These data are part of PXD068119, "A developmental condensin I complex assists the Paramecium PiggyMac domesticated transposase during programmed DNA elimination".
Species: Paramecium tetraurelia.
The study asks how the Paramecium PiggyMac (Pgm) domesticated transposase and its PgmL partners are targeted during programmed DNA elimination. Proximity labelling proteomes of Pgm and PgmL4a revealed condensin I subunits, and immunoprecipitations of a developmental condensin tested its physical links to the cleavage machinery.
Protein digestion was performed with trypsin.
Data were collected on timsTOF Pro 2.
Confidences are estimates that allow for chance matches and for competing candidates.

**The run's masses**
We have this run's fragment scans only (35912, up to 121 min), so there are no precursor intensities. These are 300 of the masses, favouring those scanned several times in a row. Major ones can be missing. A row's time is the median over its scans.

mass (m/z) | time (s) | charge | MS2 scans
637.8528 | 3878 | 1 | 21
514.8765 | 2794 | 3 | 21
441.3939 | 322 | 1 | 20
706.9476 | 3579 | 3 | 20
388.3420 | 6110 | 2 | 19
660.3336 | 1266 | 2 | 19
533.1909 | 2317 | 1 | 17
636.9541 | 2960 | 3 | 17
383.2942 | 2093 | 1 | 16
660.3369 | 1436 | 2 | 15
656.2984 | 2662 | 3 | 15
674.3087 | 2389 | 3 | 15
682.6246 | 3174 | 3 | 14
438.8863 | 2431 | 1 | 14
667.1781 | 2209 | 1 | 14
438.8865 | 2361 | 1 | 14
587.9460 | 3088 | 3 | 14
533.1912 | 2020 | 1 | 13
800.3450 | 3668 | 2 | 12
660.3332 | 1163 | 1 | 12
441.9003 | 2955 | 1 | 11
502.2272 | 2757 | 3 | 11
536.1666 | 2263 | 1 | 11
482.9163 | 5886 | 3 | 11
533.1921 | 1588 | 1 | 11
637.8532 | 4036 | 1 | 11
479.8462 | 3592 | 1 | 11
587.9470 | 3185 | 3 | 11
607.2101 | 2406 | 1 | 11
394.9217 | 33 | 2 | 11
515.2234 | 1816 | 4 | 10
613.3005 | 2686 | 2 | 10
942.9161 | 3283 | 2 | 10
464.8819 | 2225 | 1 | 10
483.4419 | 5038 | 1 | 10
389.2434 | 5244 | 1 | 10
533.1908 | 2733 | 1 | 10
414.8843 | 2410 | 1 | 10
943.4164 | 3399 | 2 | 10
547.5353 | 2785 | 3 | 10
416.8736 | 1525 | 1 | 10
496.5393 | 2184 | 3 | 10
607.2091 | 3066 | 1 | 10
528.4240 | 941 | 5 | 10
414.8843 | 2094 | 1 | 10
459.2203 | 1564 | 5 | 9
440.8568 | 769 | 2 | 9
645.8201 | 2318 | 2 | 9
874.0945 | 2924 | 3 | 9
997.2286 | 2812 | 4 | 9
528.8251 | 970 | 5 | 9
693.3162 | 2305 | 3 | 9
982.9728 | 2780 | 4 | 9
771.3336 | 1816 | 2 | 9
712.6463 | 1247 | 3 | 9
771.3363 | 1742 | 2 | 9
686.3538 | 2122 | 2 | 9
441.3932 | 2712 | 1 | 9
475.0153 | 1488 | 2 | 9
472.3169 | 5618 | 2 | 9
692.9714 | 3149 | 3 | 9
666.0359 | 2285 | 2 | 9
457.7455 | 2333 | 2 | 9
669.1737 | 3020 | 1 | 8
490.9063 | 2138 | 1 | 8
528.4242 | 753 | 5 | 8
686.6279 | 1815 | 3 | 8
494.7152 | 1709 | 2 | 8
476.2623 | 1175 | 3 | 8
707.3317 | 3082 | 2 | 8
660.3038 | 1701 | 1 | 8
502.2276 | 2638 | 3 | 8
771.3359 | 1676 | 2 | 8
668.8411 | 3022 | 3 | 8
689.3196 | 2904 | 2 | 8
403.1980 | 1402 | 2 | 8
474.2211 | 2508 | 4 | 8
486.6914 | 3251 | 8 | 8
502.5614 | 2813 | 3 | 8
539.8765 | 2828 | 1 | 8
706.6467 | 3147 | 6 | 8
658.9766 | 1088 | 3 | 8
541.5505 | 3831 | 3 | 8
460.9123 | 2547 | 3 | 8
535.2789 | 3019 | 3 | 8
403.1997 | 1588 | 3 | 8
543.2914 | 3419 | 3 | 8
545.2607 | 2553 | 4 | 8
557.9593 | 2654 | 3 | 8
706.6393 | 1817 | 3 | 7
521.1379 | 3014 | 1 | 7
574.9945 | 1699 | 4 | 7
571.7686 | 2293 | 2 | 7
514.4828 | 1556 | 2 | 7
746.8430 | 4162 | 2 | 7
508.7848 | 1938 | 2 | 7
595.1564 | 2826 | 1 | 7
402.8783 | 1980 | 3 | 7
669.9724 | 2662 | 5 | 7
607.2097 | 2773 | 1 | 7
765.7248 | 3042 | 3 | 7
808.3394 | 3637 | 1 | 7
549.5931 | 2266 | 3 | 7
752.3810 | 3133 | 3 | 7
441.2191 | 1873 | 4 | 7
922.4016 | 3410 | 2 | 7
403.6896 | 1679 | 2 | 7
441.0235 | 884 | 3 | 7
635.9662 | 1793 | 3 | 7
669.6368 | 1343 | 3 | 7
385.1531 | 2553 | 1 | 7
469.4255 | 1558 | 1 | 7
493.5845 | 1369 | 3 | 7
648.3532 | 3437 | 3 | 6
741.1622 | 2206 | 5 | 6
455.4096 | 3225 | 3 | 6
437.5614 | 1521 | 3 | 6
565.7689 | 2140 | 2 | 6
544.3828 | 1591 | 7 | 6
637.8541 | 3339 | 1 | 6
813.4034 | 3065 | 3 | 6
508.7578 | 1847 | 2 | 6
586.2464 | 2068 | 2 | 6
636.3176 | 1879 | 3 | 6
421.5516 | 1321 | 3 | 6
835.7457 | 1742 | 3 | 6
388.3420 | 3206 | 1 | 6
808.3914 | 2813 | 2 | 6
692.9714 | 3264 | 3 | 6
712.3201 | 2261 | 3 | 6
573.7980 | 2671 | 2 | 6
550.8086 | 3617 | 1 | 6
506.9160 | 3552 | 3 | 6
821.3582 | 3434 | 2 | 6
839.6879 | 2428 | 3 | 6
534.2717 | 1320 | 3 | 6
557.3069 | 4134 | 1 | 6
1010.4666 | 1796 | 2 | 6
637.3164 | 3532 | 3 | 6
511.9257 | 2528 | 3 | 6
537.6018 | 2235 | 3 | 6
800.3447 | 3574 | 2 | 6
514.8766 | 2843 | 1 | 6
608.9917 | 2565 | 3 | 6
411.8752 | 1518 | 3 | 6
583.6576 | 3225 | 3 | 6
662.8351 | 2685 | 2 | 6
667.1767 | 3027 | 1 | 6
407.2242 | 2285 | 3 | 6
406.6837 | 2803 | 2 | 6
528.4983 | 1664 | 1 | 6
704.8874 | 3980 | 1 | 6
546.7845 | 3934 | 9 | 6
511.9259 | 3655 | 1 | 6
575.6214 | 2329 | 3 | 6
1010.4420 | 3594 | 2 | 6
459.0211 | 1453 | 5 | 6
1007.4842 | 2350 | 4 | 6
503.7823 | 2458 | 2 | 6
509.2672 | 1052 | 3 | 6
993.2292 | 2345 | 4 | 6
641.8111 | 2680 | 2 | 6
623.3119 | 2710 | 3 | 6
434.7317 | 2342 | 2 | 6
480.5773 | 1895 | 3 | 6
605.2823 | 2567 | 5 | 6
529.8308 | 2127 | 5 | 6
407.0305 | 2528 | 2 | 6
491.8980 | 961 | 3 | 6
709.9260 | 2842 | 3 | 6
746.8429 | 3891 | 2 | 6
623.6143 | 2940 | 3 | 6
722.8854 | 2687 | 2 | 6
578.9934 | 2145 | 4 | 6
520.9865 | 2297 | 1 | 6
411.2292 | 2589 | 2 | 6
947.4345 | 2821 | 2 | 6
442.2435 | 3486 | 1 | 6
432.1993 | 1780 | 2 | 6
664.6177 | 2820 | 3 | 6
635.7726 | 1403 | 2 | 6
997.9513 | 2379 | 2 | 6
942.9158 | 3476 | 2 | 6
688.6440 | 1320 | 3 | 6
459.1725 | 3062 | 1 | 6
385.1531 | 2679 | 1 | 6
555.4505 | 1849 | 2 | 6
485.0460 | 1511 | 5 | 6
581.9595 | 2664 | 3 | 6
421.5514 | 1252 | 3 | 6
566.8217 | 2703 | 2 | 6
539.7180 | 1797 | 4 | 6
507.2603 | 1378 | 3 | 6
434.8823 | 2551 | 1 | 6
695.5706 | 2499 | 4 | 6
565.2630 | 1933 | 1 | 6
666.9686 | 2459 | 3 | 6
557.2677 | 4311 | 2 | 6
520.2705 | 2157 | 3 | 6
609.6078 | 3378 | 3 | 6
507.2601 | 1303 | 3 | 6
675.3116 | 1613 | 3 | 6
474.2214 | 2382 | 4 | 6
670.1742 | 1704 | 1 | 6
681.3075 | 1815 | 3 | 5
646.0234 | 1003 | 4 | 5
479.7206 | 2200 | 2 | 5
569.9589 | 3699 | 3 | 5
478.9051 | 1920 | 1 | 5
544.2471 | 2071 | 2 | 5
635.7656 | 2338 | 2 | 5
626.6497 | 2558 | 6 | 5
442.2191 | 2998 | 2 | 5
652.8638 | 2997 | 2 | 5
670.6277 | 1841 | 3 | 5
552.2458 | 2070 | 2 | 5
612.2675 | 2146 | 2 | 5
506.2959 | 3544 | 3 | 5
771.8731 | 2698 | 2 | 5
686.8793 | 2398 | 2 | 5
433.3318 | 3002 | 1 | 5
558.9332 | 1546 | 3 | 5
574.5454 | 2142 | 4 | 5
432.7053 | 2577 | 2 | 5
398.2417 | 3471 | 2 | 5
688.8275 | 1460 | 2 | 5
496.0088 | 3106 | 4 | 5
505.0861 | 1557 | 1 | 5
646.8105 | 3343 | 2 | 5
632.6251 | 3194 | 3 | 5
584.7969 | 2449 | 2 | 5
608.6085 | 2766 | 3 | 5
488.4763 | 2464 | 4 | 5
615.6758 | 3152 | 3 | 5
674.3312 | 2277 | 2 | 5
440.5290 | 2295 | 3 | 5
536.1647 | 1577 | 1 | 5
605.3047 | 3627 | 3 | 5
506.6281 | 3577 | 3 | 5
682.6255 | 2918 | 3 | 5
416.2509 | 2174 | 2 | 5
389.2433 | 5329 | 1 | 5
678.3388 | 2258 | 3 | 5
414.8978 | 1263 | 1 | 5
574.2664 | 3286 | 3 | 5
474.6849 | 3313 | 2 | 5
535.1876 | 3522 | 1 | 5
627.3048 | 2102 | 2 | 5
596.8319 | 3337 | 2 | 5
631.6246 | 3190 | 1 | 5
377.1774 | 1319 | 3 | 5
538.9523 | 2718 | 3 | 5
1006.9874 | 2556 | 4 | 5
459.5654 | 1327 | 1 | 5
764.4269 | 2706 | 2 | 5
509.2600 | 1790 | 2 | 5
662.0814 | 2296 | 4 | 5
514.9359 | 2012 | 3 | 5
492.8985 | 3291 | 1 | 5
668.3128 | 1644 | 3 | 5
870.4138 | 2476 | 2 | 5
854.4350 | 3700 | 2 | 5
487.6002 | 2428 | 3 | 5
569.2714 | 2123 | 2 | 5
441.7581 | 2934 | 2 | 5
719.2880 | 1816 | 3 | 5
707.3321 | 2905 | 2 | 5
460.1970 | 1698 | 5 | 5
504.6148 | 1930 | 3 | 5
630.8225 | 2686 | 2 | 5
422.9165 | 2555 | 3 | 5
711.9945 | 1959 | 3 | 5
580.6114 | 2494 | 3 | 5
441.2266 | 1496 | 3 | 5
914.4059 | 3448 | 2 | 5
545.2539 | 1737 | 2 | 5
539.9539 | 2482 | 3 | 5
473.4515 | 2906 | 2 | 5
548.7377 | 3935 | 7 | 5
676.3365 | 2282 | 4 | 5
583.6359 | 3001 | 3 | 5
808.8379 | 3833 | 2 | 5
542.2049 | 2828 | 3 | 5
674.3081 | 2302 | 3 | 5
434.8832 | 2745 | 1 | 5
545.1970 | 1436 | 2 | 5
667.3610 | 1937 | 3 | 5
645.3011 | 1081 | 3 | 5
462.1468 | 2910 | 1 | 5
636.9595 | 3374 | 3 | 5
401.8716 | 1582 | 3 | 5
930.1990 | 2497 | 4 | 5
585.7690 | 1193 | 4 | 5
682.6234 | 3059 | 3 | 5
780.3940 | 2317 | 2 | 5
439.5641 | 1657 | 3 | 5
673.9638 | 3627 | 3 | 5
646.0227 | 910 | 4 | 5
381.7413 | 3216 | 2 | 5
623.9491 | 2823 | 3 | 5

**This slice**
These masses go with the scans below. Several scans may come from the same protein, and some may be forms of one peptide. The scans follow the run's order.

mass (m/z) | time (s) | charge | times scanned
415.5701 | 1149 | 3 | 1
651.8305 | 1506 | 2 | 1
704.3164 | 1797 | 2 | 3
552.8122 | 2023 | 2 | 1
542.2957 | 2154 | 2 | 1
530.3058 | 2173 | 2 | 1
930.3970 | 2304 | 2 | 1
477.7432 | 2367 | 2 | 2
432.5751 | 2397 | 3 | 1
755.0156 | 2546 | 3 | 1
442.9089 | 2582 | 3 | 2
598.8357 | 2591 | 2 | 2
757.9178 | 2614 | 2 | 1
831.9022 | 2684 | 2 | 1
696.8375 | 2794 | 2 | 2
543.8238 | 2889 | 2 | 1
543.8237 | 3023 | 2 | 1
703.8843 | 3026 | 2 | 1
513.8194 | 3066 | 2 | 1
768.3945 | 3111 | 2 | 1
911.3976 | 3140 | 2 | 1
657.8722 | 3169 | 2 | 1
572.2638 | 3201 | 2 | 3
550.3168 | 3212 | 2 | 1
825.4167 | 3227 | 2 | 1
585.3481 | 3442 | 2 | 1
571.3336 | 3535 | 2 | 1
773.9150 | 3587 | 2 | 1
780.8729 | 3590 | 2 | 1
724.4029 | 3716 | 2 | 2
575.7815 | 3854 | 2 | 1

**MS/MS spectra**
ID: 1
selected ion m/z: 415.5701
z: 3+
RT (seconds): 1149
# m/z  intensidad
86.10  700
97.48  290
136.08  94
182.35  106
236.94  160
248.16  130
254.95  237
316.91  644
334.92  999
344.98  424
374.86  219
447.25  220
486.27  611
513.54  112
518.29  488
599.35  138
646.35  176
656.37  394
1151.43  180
Sequence: SRLELGAAAQTK
Reliability: 99%
From: H/ACA ribonucleoprotein complex subunit 2 (GSPATT00020469001, A0DUU0)
Assigned peaks: 86.10 -> immonium L/I; 248.16 -> y2; 447.25 -> y4; 486.27 -> b4; 518.29 -> y5; 599.35 -> b5; 646.35 -> y7; 656.37 -> b6

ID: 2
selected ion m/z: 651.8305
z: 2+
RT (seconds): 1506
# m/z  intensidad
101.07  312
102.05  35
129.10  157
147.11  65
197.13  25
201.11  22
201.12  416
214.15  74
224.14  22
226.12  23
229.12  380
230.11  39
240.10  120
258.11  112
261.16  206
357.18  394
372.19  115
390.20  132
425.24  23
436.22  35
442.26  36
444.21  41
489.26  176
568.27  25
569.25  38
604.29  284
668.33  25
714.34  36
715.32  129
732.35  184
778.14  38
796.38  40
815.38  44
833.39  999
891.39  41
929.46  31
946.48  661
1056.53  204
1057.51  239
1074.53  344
Sequence: VEQLTQDVENK
Reliability: 99%
From: Trichocyst matrix protein (GSPATT00007520001, A0CH13)
Assigned peaks: 101.07 -> immonium Q; 102.05 -> immonium E; 129.10 -> y1-H2O; 147.11 -> y1; 201.12 -> a2; 229.12 -> b2; 230.11 -> TQ internal; 240.10 -> EQ-H2O internal; 258.11 -> EQ internal; 261.16 -> y2; 357.18 -> b3; 372.19 -> y3-H2O; 390.20 -> y3; 444.21 -> TQDV internal; 489.26 -> y4; 604.29 -> y5; 714.34 -> y6-H2O; 715.32 -> y6-NH3; 732.35 -> y6; 796.38 -> b7-H2O; 815.38 -> y7-H2O; 833.39 -> y7; 929.46 -> y8-NH3; 946.48 -> y8; 1056.53 -> y9-H2O; 1057.51 -> y9-NH3; 1074.53 -> y9

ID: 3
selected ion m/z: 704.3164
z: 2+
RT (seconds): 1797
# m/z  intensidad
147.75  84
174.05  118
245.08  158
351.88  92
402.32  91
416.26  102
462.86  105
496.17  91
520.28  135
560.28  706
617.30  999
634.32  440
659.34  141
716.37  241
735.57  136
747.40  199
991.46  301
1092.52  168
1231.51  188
Sequence: EDATDELNAASSGK
Reliability: 90%
From: Trichocyst matrix protein (GSPATT00007520001, A0CH13)
Assigned peaks: 245.08 -> b2; 520.28 -> y6; 617.30 -> y7-NH3; 634.32 -> y7; 747.40 -> y8; 991.46 -> y10; 1092.52 -> y11

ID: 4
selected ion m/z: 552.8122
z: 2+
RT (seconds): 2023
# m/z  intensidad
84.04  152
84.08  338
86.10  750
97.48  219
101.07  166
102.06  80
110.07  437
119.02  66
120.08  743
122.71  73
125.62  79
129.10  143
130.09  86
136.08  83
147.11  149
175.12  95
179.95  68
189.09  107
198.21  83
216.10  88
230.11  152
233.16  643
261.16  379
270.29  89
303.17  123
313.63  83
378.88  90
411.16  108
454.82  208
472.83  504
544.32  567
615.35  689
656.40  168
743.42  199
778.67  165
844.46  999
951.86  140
Sequence: FLTQAGAIQR
Reliability: 99%
From: Aminopeptidase (GSPATT00019968001, A0DTA8)
Assigned peaks: 84.04 -> immonium Q-NH3; 86.10 -> immonium L/I; 101.07 -> immonium Q; 120.08 -> immonium F; 175.12 -> y1; 230.11 -> TQ internal; 233.16 -> a2; 261.16 -> b2; 303.17 -> y2; 544.32 -> y5; 615.35 -> y6; 743.42 -> y7; 844.46 -> y8

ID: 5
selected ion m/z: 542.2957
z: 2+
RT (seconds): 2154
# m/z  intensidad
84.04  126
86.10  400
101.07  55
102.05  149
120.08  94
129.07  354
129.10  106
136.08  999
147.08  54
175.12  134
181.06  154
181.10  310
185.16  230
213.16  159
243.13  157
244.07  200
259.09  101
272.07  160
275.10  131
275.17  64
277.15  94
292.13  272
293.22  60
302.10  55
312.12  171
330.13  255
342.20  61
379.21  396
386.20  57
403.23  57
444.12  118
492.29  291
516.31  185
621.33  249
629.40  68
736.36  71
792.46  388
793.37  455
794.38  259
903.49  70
Sequence: YQYLLQQK
Reliability: 99%
From: Uncharacterized protein (GSPATT00020741001, A0DVM1)
Assigned peaks: 84.04 -> immonium Q-NH3; 86.10 -> immonium L/I; 101.07 -> immonium Q; 129.10 -> y1-H2O; 136.08 -> immonium Y; 275.10 -> b2-NH3; 275.17 -> y2; 292.13 -> b2; 386.20 -> y3-NH3; 403.23 -> y3; 516.31 -> y4; 629.40 -> y5; 792.46 -> y6; 903.49 -> y7-NH3

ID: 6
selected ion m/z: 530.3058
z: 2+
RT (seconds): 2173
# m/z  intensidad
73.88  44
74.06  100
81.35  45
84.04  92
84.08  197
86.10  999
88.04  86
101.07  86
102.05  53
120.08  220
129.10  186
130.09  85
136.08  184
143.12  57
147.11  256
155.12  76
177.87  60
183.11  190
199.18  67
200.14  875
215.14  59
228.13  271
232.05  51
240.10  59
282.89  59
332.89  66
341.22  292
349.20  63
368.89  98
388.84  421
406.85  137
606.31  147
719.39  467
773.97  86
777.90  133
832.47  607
Sequence: NLLLEQTTK
Reliability: 90%
From: SKI-interacting protein SKIP SNW domain-containing protein (GSPATT00038119001, A0CFW0)
Assigned peaks: 74.06 -> immonium T; 84.04 -> immonium E-H2O; 84.08 -> immonium K-NH3; 86.10 -> immonium L/I; 101.07 -> immonium Q; 102.05 -> immonium E; 129.10 -> y1-H2O; 130.09 -> y1-NH3; 147.11 -> y1; 200.14 -> a2; 228.13 -> b2; 341.22 -> b3; 349.20 -> y3; 606.31 -> y5; 719.39 -> y6; 832.47 -> y7

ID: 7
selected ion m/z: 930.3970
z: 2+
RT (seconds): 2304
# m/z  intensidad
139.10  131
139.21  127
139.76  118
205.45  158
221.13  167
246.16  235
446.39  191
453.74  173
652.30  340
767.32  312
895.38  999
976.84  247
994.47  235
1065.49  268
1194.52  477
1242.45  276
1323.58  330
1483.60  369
Sequence: FTQC(+57.02)EEAVQDYQDAR
Reliability: 99%
From: Trichocyst matrix protein T2-C (T2C, Q27181) (or a close relative)
Assigned peaks: 221.13 -> a2; 246.16 -> y2; 652.30 -> y5; 767.32 -> y6; 895.38 -> y7; 1065.49 -> y9; 1194.52 -> y10; 1323.58 -> y11; 1483.60 -> y12

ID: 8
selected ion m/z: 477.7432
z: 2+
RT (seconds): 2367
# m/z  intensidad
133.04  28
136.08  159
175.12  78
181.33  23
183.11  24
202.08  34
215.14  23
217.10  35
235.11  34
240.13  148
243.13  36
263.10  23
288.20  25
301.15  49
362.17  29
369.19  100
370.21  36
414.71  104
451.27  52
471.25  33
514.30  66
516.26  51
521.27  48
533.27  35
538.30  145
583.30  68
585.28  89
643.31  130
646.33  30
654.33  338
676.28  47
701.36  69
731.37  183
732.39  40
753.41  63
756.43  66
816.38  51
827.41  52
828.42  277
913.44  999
Sequence: NSVAFFNR
Reliability: 95%
From: Uncharacterized protein (GSPATT00017485001, A0DJC4)
Assigned peaks: 175.12 -> y1; 202.08 -> b2; 301.15 -> b3; 583.30 -> y4; 654.33 -> y5; 753.41 -> y6

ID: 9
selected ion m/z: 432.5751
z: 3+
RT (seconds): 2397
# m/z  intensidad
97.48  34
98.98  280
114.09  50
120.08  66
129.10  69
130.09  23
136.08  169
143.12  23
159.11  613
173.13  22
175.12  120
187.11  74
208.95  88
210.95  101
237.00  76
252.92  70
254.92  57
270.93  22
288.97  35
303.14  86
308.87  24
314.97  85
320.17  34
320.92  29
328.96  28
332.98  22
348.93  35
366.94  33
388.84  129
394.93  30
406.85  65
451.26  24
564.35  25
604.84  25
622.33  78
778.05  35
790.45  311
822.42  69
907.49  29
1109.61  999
Sequence: SVYRPEIYLR
Reliability: 98%
From: Uncharacterized protein (GSPATT00006178001, A0C0K8)
Assigned peaks: 136.08 -> immonium Y; 159.11 -> a2; 175.12 -> y1; 187.11 -> b2; 320.17 -> YR internal; 451.26 -> y3; 564.35 -> y4; 604.84 -> y9^2; 790.45 -> y6; 1109.61 -> y8

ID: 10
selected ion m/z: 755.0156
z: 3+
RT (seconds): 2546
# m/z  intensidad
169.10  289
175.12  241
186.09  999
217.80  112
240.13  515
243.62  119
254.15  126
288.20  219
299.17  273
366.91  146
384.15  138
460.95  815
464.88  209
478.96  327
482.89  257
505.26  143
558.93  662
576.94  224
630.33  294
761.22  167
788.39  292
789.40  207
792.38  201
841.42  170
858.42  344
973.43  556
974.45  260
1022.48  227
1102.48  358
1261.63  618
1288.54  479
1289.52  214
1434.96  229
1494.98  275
Sequence: ANLYSGIQQGEEDNNNNNLR
Reliability: 90%
From: SKI-interacting protein SKIP SNW domain-containing protein (GSPATT00038119001, A0CFW0)
Assigned peaks: 175.12 -> y1; 186.09 -> b2; 288.20 -> y2; 299.17 -> b3; 630.33 -> y5; 858.42 -> y7; 973.43 -> y8; 1102.48 -> y9; 1288.54 -> y11

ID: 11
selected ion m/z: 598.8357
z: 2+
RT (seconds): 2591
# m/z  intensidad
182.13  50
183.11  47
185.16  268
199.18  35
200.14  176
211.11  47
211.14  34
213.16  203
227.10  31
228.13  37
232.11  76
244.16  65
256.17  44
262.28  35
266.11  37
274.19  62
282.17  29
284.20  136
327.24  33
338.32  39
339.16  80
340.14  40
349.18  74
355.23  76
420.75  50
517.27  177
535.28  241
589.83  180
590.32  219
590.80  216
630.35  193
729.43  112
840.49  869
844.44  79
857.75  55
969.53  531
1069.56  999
Sequence: QVEPLINEVR
Reliability: 99%
From: Uncharacterized protein (GSPATT00037931001, A0CFC5)
Assigned peaks: 200.14 -> a2; 211.11 -> b2-NH3; 211.14 -> PL internal; 227.10 -> EP internal; 228.13 -> b2; 274.19 -> y2; 339.16 -> b3-H2O; 420.75 -> y7^2; 517.27 -> y4; 589.83 -> precursor-H2O^2; 590.32 -> precursor-NH3^2; 630.35 -> y5; 840.49 -> y7; 969.53 -> y8

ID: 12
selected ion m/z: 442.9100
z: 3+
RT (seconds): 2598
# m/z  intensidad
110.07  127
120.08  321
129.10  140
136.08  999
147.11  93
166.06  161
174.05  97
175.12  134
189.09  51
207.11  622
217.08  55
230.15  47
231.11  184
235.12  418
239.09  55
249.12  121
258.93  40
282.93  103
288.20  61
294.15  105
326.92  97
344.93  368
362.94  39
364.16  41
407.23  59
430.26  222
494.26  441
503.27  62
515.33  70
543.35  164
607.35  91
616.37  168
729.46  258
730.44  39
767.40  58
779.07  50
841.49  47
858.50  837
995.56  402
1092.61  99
Sequence: AYPHEITNILR
Reliability: 99%
From: Schlafen AlbA-2 domain-containing protein (GSPATT00023052001, A0E3L2)
Assigned peaks: 110.07 -> immonium H; 136.08 -> immonium Y; 175.12 -> y1; 207.11 -> a2; 235.12 -> PH internal; 288.20 -> y2; 364.16 -> PHE internal; 515.33 -> y4; 616.37 -> y5; 729.46 -> y6; 858.50 -> y7; 995.56 -> y8; 1092.61 -> y9

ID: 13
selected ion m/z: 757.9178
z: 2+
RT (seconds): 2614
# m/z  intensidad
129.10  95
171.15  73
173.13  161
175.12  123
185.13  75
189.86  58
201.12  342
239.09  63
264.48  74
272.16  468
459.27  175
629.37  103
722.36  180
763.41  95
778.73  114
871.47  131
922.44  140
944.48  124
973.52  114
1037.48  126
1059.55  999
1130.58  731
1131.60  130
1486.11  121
Sequence: SLALASTNQAVINGR
Reliability: 99%
From: UBC core domain-containing protein (GSPATT00031793001, A0BSP4)
Assigned peaks: 173.13 -> a2; 175.12 -> y1; 185.13 -> LA internal; 201.12 -> b2; 272.16 -> b3; 459.27 -> y4; 629.37 -> y6; 871.47 -> y8; 1059.55 -> y10; 1130.58 -> y11

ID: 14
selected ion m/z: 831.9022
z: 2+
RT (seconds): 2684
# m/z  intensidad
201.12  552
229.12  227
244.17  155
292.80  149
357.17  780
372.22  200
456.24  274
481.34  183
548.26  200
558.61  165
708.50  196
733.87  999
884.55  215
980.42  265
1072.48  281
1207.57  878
Sequence: DLQVVQTYDENNPK
Reliability: 90%
From: DUF4378 domain-containing protein (PTMB.440, Q6BFD0)
Assigned peaks: 201.12 -> a2; 229.12 -> b2; 244.17 -> y2; 357.17 -> b3; 456.24 -> b4; 980.42 -> y8; 1207.57 -> y10

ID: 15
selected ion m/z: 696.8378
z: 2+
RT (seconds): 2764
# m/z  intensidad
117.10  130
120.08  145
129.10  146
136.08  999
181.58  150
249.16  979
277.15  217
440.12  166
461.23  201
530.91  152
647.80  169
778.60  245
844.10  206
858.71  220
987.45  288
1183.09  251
Sequence: LYEYSYIQDAK
Reliability: 60%
From: Uncharacterized protein (GSPATT00006178001, A0C0K8), if the peptide is right
Assigned peaks: 129.10 -> y1-H2O; 136.08 -> immonium Y; 249.16 -> a2; 277.15 -> b2; 461.23 -> y4

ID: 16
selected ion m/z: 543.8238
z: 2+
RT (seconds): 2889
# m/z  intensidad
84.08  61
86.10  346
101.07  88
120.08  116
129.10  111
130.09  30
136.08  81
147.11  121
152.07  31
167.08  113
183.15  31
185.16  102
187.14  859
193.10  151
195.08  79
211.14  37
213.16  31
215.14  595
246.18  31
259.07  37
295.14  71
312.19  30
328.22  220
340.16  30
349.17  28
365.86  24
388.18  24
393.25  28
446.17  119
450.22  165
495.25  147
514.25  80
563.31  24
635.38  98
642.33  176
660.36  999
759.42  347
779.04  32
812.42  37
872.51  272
Sequence: TLIVPITSDK
Reliability: 50%
Lower-ranked matches: TLLVPITSDK - 50%
Leucine and isoleucine cannot be told apart here.
From: ATP synthase subunit gamma, mitochondrial (GSPATT00030639001, A0BN84)
Assigned peaks under the best match: 84.08 -> immonium K-NH3; 86.10 -> immonium L/I; 129.10 -> y1-H2O; 130.09 -> y1-NH3; 147.11 -> y1; 183.15 -> PI-CO internal; 185.16 -> IV-CO internal; 187.14 -> a2; 211.14 -> PI internal; 213.16 -> IV internal; 215.14 -> b2; 312.19 -> PIT internal; 328.22 -> b3; 349.17 -> y3; 450.22 -> y4; 514.25 -> PITSD internal; 563.31 -> y5; 660.36 -> y6; 759.42 -> y7; 872.51 -> y8

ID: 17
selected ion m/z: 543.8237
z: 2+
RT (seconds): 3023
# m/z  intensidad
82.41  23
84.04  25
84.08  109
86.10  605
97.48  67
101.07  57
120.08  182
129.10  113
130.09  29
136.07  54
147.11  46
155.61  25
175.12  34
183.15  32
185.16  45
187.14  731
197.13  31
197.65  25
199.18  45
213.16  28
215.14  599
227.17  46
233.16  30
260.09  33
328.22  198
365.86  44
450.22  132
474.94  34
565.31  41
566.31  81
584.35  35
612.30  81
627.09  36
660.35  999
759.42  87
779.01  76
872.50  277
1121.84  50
Sequence: TLIVPITSDK
Reliability: 50%
Lower-ranked matches: TLLVPITSDK - 50%
Leucine and isoleucine cannot be told apart here.
From: ATP synthase subunit gamma, mitochondrial (GSPATT00030639001, A0BN84)
Assigned peaks under the best match: 84.08 -> immonium K-NH3; 86.10 -> immonium L/I; 129.10 -> y1-H2O; 130.09 -> y1-NH3; 147.11 -> y1; 185.16 -> IV-CO internal; 187.14 -> a2; 197.13 -> b2-H2O; 199.18 -> LI-CO internal; 213.16 -> IV internal; 215.14 -> b2; 227.17 -> LI internal; 328.22 -> b3; 450.22 -> y4; 660.35 -> y6; 759.42 -> y7; 872.50 -> y8

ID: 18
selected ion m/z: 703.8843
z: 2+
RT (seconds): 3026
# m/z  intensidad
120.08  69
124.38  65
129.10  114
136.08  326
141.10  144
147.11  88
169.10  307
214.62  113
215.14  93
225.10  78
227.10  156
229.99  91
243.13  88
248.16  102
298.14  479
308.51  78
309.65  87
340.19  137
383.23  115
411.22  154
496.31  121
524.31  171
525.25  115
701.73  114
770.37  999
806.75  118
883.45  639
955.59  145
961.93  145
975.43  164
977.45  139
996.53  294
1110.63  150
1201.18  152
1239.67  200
Sequence: APEILLGSTNYTK
Reliability: 90%
From: a variant or close relative of Mitogen-activated protein kinase (GSPATT00035162001, A0C4G5)
Assigned peaks: 129.10 -> y1-H2O; 136.08 -> immonium Y; 141.10 -> a2; 147.11 -> y1; 169.10 -> b2; 215.14 -> EI-CO internal; 227.10 -> PE internal; 243.13 -> EI internal; 248.16 -> y2; 298.14 -> b3; 340.19 -> PEI internal; 383.23 -> a4; 411.22 -> b4; 496.31 -> a5; 524.31 -> b5; 770.37 -> y7; 883.45 -> y8; 996.53 -> b10

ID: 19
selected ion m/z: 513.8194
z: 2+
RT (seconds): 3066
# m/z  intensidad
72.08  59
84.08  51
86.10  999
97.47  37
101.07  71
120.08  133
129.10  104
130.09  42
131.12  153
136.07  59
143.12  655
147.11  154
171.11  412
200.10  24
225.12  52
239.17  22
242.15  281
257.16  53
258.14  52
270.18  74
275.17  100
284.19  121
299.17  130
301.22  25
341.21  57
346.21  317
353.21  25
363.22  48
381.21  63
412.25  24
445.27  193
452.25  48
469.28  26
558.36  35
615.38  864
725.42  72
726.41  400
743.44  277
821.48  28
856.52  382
Sequence: GILQGLVAQK
Reliability: 99%
From: Trichocyst matrix protein T2-C (T2C, Q27181)
Assigned peaks: 72.08 -> immonium V; 84.08 -> immonium K-NH3; 86.10 -> immonium L/I; 101.07 -> immonium Q; 129.10 -> y1-H2O; 130.09 -> y1-NH3; 143.12 -> a2; 147.11 -> y1; 171.11 -> b2; 200.10 -> AQ internal; 242.15 -> LQ internal; 257.16 -> y2-H2O; 258.14 -> y2-NH3; 270.18 -> GLV internal; 275.17 -> y2; 284.19 -> b3; 299.17 -> LQG internal; 341.21 -> GLVA internal; 346.21 -> y3; 412.25 -> b4; 445.27 -> y4; 452.25 -> b5-NH3; 469.28 -> b5; 558.36 -> y5; 615.38 -> y6; 726.41 -> y7-NH3; 743.44 -> y7; 856.52 -> y8

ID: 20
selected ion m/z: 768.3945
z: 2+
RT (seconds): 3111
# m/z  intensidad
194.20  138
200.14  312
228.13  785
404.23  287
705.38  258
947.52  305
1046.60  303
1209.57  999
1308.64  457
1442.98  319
Sequence: NLVENNFTSISAAR
Reliability: 90%
From: Alanine--tRNA ligase (GSPATT00032882001, A0BWW3)
Assigned peaks: 200.14 -> a2; 228.13 -> b2; 404.23 -> y4; 705.38 -> y7; 1209.57 -> y11; 1308.64 -> y12

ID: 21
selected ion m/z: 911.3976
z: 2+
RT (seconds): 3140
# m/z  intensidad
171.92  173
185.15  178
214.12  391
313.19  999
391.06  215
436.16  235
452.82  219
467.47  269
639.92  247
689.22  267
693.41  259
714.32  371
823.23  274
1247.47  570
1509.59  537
Sequence: NVVVYGSDNC(+57.02)PYC(+57.02)FK
Reliability: 90%
From: Glutaredoxin domain-containing protein (GSPATT00025998001, A0EED5)
Assigned peaks: 214.12 -> b2; 313.19 -> b3; 714.32 -> y5; 1247.47 -> y10; 1509.59 -> y12

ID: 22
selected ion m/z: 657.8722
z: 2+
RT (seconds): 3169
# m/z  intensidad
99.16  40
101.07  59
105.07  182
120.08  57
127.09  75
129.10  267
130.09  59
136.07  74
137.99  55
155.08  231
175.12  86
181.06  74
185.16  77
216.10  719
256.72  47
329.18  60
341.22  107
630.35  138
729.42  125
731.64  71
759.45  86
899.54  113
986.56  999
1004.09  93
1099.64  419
Sequence: SQLSGLVVQVER
Reliability: 99%
From: Schlafen AlbA-2 domain-containing protein (GSPATT00023052001, A0E3L2)
Assigned peaks: 101.07 -> immonium Q; 175.12 -> y1; 216.10 -> b2; 329.18 -> b3; 630.35 -> y5; 729.42 -> y6; 986.56 -> y9; 1099.64 -> y10

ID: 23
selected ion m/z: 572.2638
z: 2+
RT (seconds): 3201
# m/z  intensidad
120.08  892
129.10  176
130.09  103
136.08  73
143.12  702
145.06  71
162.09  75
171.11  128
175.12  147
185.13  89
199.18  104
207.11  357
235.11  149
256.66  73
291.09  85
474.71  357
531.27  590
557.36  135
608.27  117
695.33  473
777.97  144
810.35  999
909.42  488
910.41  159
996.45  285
Sequence: FSVDGNWYR
Reliability: 99%
From: Uncharacterized protein (GSPATT00019830001, A0DSX0)
Assigned peaks: 120.08 -> immonium F; 136.08 -> immonium Y; 175.12 -> y1; 207.11 -> a2; 235.11 -> b2; 695.33 -> y5; 810.35 -> y6; 909.42 -> y7; 996.45 -> y8

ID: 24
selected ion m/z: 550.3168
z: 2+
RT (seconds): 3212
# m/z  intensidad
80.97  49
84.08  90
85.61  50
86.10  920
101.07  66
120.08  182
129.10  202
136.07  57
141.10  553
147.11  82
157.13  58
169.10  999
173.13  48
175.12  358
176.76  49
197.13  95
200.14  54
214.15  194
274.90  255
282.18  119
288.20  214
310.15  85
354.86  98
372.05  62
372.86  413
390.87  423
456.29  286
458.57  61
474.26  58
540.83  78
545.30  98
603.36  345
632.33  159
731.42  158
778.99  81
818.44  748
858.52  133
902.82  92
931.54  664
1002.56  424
Sequence: PALSQFPALR
Reliability: 99%
From: Aminopeptidase (GSPATT00019968001, A0DTA8)
Assigned peaks: 86.10 -> immonium L/I; 101.07 -> immonium Q; 120.08 -> immonium F; 141.10 -> a2; 169.10 -> b2; 175.12 -> y1; 282.18 -> b3; 288.20 -> y2; 456.29 -> y4; 603.36 -> y5; 731.42 -> y6; 818.44 -> y7; 931.54 -> y8; 1002.56 -> y9

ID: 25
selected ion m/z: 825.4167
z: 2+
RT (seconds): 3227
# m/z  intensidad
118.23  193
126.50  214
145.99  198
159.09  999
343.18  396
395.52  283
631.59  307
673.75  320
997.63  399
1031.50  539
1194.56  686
Sequence: VGWLYGQQLSQQDK
Reliability: 60%
From: Uncharacterized protein (GSPATT00017485001, A0DJC4), if the peptide is right
Assigned peaks: 159.09 -> immonium W; 343.18 -> b3; 1031.50 -> y9; 1194.56 -> y10

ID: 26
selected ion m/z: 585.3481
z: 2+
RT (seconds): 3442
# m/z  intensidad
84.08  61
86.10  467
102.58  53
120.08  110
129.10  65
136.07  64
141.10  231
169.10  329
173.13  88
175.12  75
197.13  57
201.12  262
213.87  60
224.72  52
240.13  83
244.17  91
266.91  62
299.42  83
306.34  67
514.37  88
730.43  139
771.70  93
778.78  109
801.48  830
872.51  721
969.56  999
Sequence: LSPAATDLILR
Reliability: 99%
From: non-specific serine/threonine protein kinase (GSPATT00013928001, A0D631)
Assigned peaks: 86.10 -> immonium L/I; 141.10 -> PA-CO internal; 169.10 -> PA internal; 173.13 -> a2; 175.12 -> y1; 201.12 -> b2; 240.13 -> PAA internal; 514.37 -> y4; 730.43 -> y6; 801.48 -> y7; 872.51 -> y8; 969.56 -> y9

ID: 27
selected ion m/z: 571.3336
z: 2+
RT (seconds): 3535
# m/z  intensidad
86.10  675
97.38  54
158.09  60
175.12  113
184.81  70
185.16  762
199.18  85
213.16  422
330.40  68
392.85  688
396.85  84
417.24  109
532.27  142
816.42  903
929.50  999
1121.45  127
Sequence: VLLGNLDIER
Reliability: 99%
From: Xaa-Pro aminopeptidase (GSPATT00038069001, A0CFR1)
Assigned peaks: 86.10 -> immonium L/I; 158.09 -> y1-NH3; 175.12 -> y1; 185.16 -> a2; 213.16 -> b2; 417.24 -> y3; 532.27 -> y4; 816.42 -> y7; 929.50 -> y8

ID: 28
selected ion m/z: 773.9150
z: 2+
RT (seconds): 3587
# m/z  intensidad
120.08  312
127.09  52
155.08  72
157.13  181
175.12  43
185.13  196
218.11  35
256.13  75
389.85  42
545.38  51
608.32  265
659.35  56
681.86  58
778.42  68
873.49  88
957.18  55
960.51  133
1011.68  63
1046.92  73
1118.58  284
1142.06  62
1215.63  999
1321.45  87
Sequence: AIFPGTSTLNQIER
Reliability: 99%
From: Mitogen-activated protein kinase (GSPATT00035162001, A0C4G5)
Assigned peaks: 120.08 -> immonium F; 127.09 -> PG-CO internal; 155.08 -> PG internal; 157.13 -> a2; 175.12 -> y1; 185.13 -> b2; 256.13 -> PGT internal; 608.32 -> y11^2; 659.35 -> y5; 960.51 -> y8; 1118.58 -> y10; 1215.63 -> y11

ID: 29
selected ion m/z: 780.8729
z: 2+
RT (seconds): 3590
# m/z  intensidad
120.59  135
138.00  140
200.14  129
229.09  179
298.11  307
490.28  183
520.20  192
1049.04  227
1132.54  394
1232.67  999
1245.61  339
Sequence: NNSITDYGLYC(+57.02)LK
Reliability: 90%
From: UBC core domain-containing protein (GSPATT00031793001, A0BSP4)
Assigned peaks: 229.09 -> b2; 298.11 -> b3-H2O; 1132.54 -> y9; 1245.61 -> y10

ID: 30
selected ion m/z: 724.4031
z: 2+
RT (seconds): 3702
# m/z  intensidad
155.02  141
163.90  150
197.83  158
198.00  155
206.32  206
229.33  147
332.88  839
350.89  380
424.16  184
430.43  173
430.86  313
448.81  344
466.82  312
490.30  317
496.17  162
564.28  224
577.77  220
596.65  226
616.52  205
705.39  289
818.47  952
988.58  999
Sequence: QALM(+15.99)GIISQPFVK
Reliability: 90%
From: 3'(2'),5'-bisphosphate nucleotidase 1 (GSPATT00034839001, A0C3J3)
Assigned peaks: 490.30 -> y4; 705.39 -> y6; 818.47 -> y7; 988.58 -> y9

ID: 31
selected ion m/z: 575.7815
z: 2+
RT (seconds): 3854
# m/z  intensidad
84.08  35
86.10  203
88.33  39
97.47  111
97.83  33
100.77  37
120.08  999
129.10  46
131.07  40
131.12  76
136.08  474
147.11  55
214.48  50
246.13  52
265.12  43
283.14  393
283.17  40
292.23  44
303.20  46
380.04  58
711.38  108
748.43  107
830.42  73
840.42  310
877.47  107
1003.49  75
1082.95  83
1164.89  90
Sequence: FYENFFGVK
Reliability: 85%
From: Aminopeptidase (GSPATT00019968001, A0DTA8)
Assigned peaks: 84.08 -> immonium K-NH3; 120.08 -> immonium F; 129.10 -> y1-H2O; 136.08 -> immonium Y; 147.11 -> y1; 283.14 -> a2; 303.20 -> y3; 711.38 -> y6; 840.42 -> y7; 1003.49 -> y8

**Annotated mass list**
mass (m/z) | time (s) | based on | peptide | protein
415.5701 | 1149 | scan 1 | SRLELGAAAQTK | H/ACA ribonucleoprotein complex subunit 2 (A0DUU0)
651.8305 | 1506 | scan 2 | VEQLTQDVENK | Trichocyst matrix protein (A0CH13)
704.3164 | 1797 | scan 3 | EDATDELNAASSGK | Trichocyst matrix protein (A0CH13)
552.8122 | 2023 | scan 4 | FLTQAGAIQR | Aminopeptidase (A0DTA8)
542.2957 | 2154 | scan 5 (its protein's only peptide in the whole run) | YQYLLQQK | Uncharacterized protein (A0DVM1) (rests on one peptide)
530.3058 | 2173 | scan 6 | NLLLEQTTK | SKI-interacting protein SKIP SNW domain-containing protein (A0CFW0)
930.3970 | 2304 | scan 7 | FTQC(+57.02)EEAVQDYQDAR | T2C (or a close relative)
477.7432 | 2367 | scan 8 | NSVAFFNR | Uncharacterized protein (A0DJC4)
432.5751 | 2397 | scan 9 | SVYRPEIYLR | Uncharacterized protein (A0C0K8)
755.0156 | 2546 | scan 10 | ANLYSGIQQGEEDNNNNNLR | SKI-interacting protein SKIP SNW domain-containing protein (A0CFW0)
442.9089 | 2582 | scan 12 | AYPHEITNILR | Schlafen AlbA-2 domain-containing protein (A0E3L2)
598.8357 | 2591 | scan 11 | QVEPLINEVR | Uncharacterized protein (A0CFC5)
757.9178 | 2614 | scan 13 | SLALASTNQAVINGR | UBC core domain-containing protein (A0BSP4)
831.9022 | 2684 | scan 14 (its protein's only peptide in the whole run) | DLQVVQTYDENNPK | PTMB.440 (rests on one peptide)
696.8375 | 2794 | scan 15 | LYEYSYIQDAK (uncertain) | Uncharacterized protein (A0C0K8), if the peptide is right
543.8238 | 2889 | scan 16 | TLIVPITSDK (I or L uncertain) | ATP synthase subunit gamma, mitochondrial (A0BN84)
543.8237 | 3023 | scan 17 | TLIVPITSDK (I or L uncertain) | ATP synthase subunit gamma, mitochondrial (A0BN84)
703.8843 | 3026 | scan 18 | APEILLGSTNYTK | a variant or close relative of Mitogen-activated protein kinase (A0C4G5)
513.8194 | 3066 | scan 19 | GILQGLVAQK | T2C
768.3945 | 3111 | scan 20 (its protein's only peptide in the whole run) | NLVENNFTSISAAR | Alanine--tRNA ligase (A0BWW3) (rests on one peptide)
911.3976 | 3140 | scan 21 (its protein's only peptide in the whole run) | NVVVYGSDNC(+57.02)PYC(+57.02)FK | Glutaredoxin domain-containing protein (A0EED5) (rests on one peptide)
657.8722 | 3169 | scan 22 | SQLSGLVVQVER | Schlafen AlbA-2 domain-containing protein (A0E3L2)
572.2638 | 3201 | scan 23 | FSVDGNWYR | Uncharacterized protein (A0DSX0)
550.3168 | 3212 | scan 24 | PALSQFPALR | Aminopeptidase (A0DTA8)
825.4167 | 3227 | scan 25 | VGWLYGQQLSQQDK (uncertain) | Uncharacterized protein (A0DJC4), if the peptide is right
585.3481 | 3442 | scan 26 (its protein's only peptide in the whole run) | LSPAATDLILR | non-specific serine/threonine protein kinase (A0D631) (rests on one peptide)
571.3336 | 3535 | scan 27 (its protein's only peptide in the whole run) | VLLGNLDIER | Xaa-Pro aminopeptidase (A0CFR1) (rests on one peptide)
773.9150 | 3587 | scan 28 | AIFPGTSTLNQIER | Mitogen-activated protein kinase (A0C4G5)
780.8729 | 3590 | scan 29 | NNSITDYGLYC(+57.02)LK | UBC core domain-containing protein (A0BSP4)
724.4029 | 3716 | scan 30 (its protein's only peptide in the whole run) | QALM(+15.99)GIISQPFVK | 3'(2'),5'-bisphosphate nucleotidase 1 (A0C3J3) (rests on one peptide)
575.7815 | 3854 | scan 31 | FYENFFGVK | Aminopeptidase (A0DTA8)

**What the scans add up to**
- Scans 2 and 3: 2 peptides of Trichocyst matrix protein (GSPATT00007520001, A0CH13). These scans cover residues 123-133 and 291-304 of its 356 residues.
- Scans 4, 24 and 31: 3 peptides of Aminopeptidase (GSPATT00019968001, A0DTA8). These scans cover residues 65-74, 331-339 and 571-580 of its 966 residues.
- Scans 6 and 10: 2 peptides of SKI-interacting protein SKIP SNW domain-containing protein (GSPATT00038119001, A0CFW0). These scans cover residues 228-236 and 339-358 of its 388 residues.
- Scans 7 and 19: 2 peptides of Trichocyst matrix protein T2-C (T2C, Q27181). These scans cover residues 117-126 and 335-349 of its 387 residues. 1 of the peptides could also come from a close relative.
- Scans 12 and 22: 2 peptides of Schlafen AlbA-2 domain-containing protein (GSPATT00023052001, A0E3L2). These scans cover residues 282-293 and 318-328 of its 344 residues.
- Scans 13 and 29: 2 peptides of UBC core domain-containing protein (GSPATT00031793001, A0BSP4). These scans cover residues 1263-1275 and 1363-1377 of its 1435 residues.
- Scans 18 and 28: 2 peptides of Mitogen-activated protein kinase (GSPATT00035162001, A0C4G5) or of its close relatives.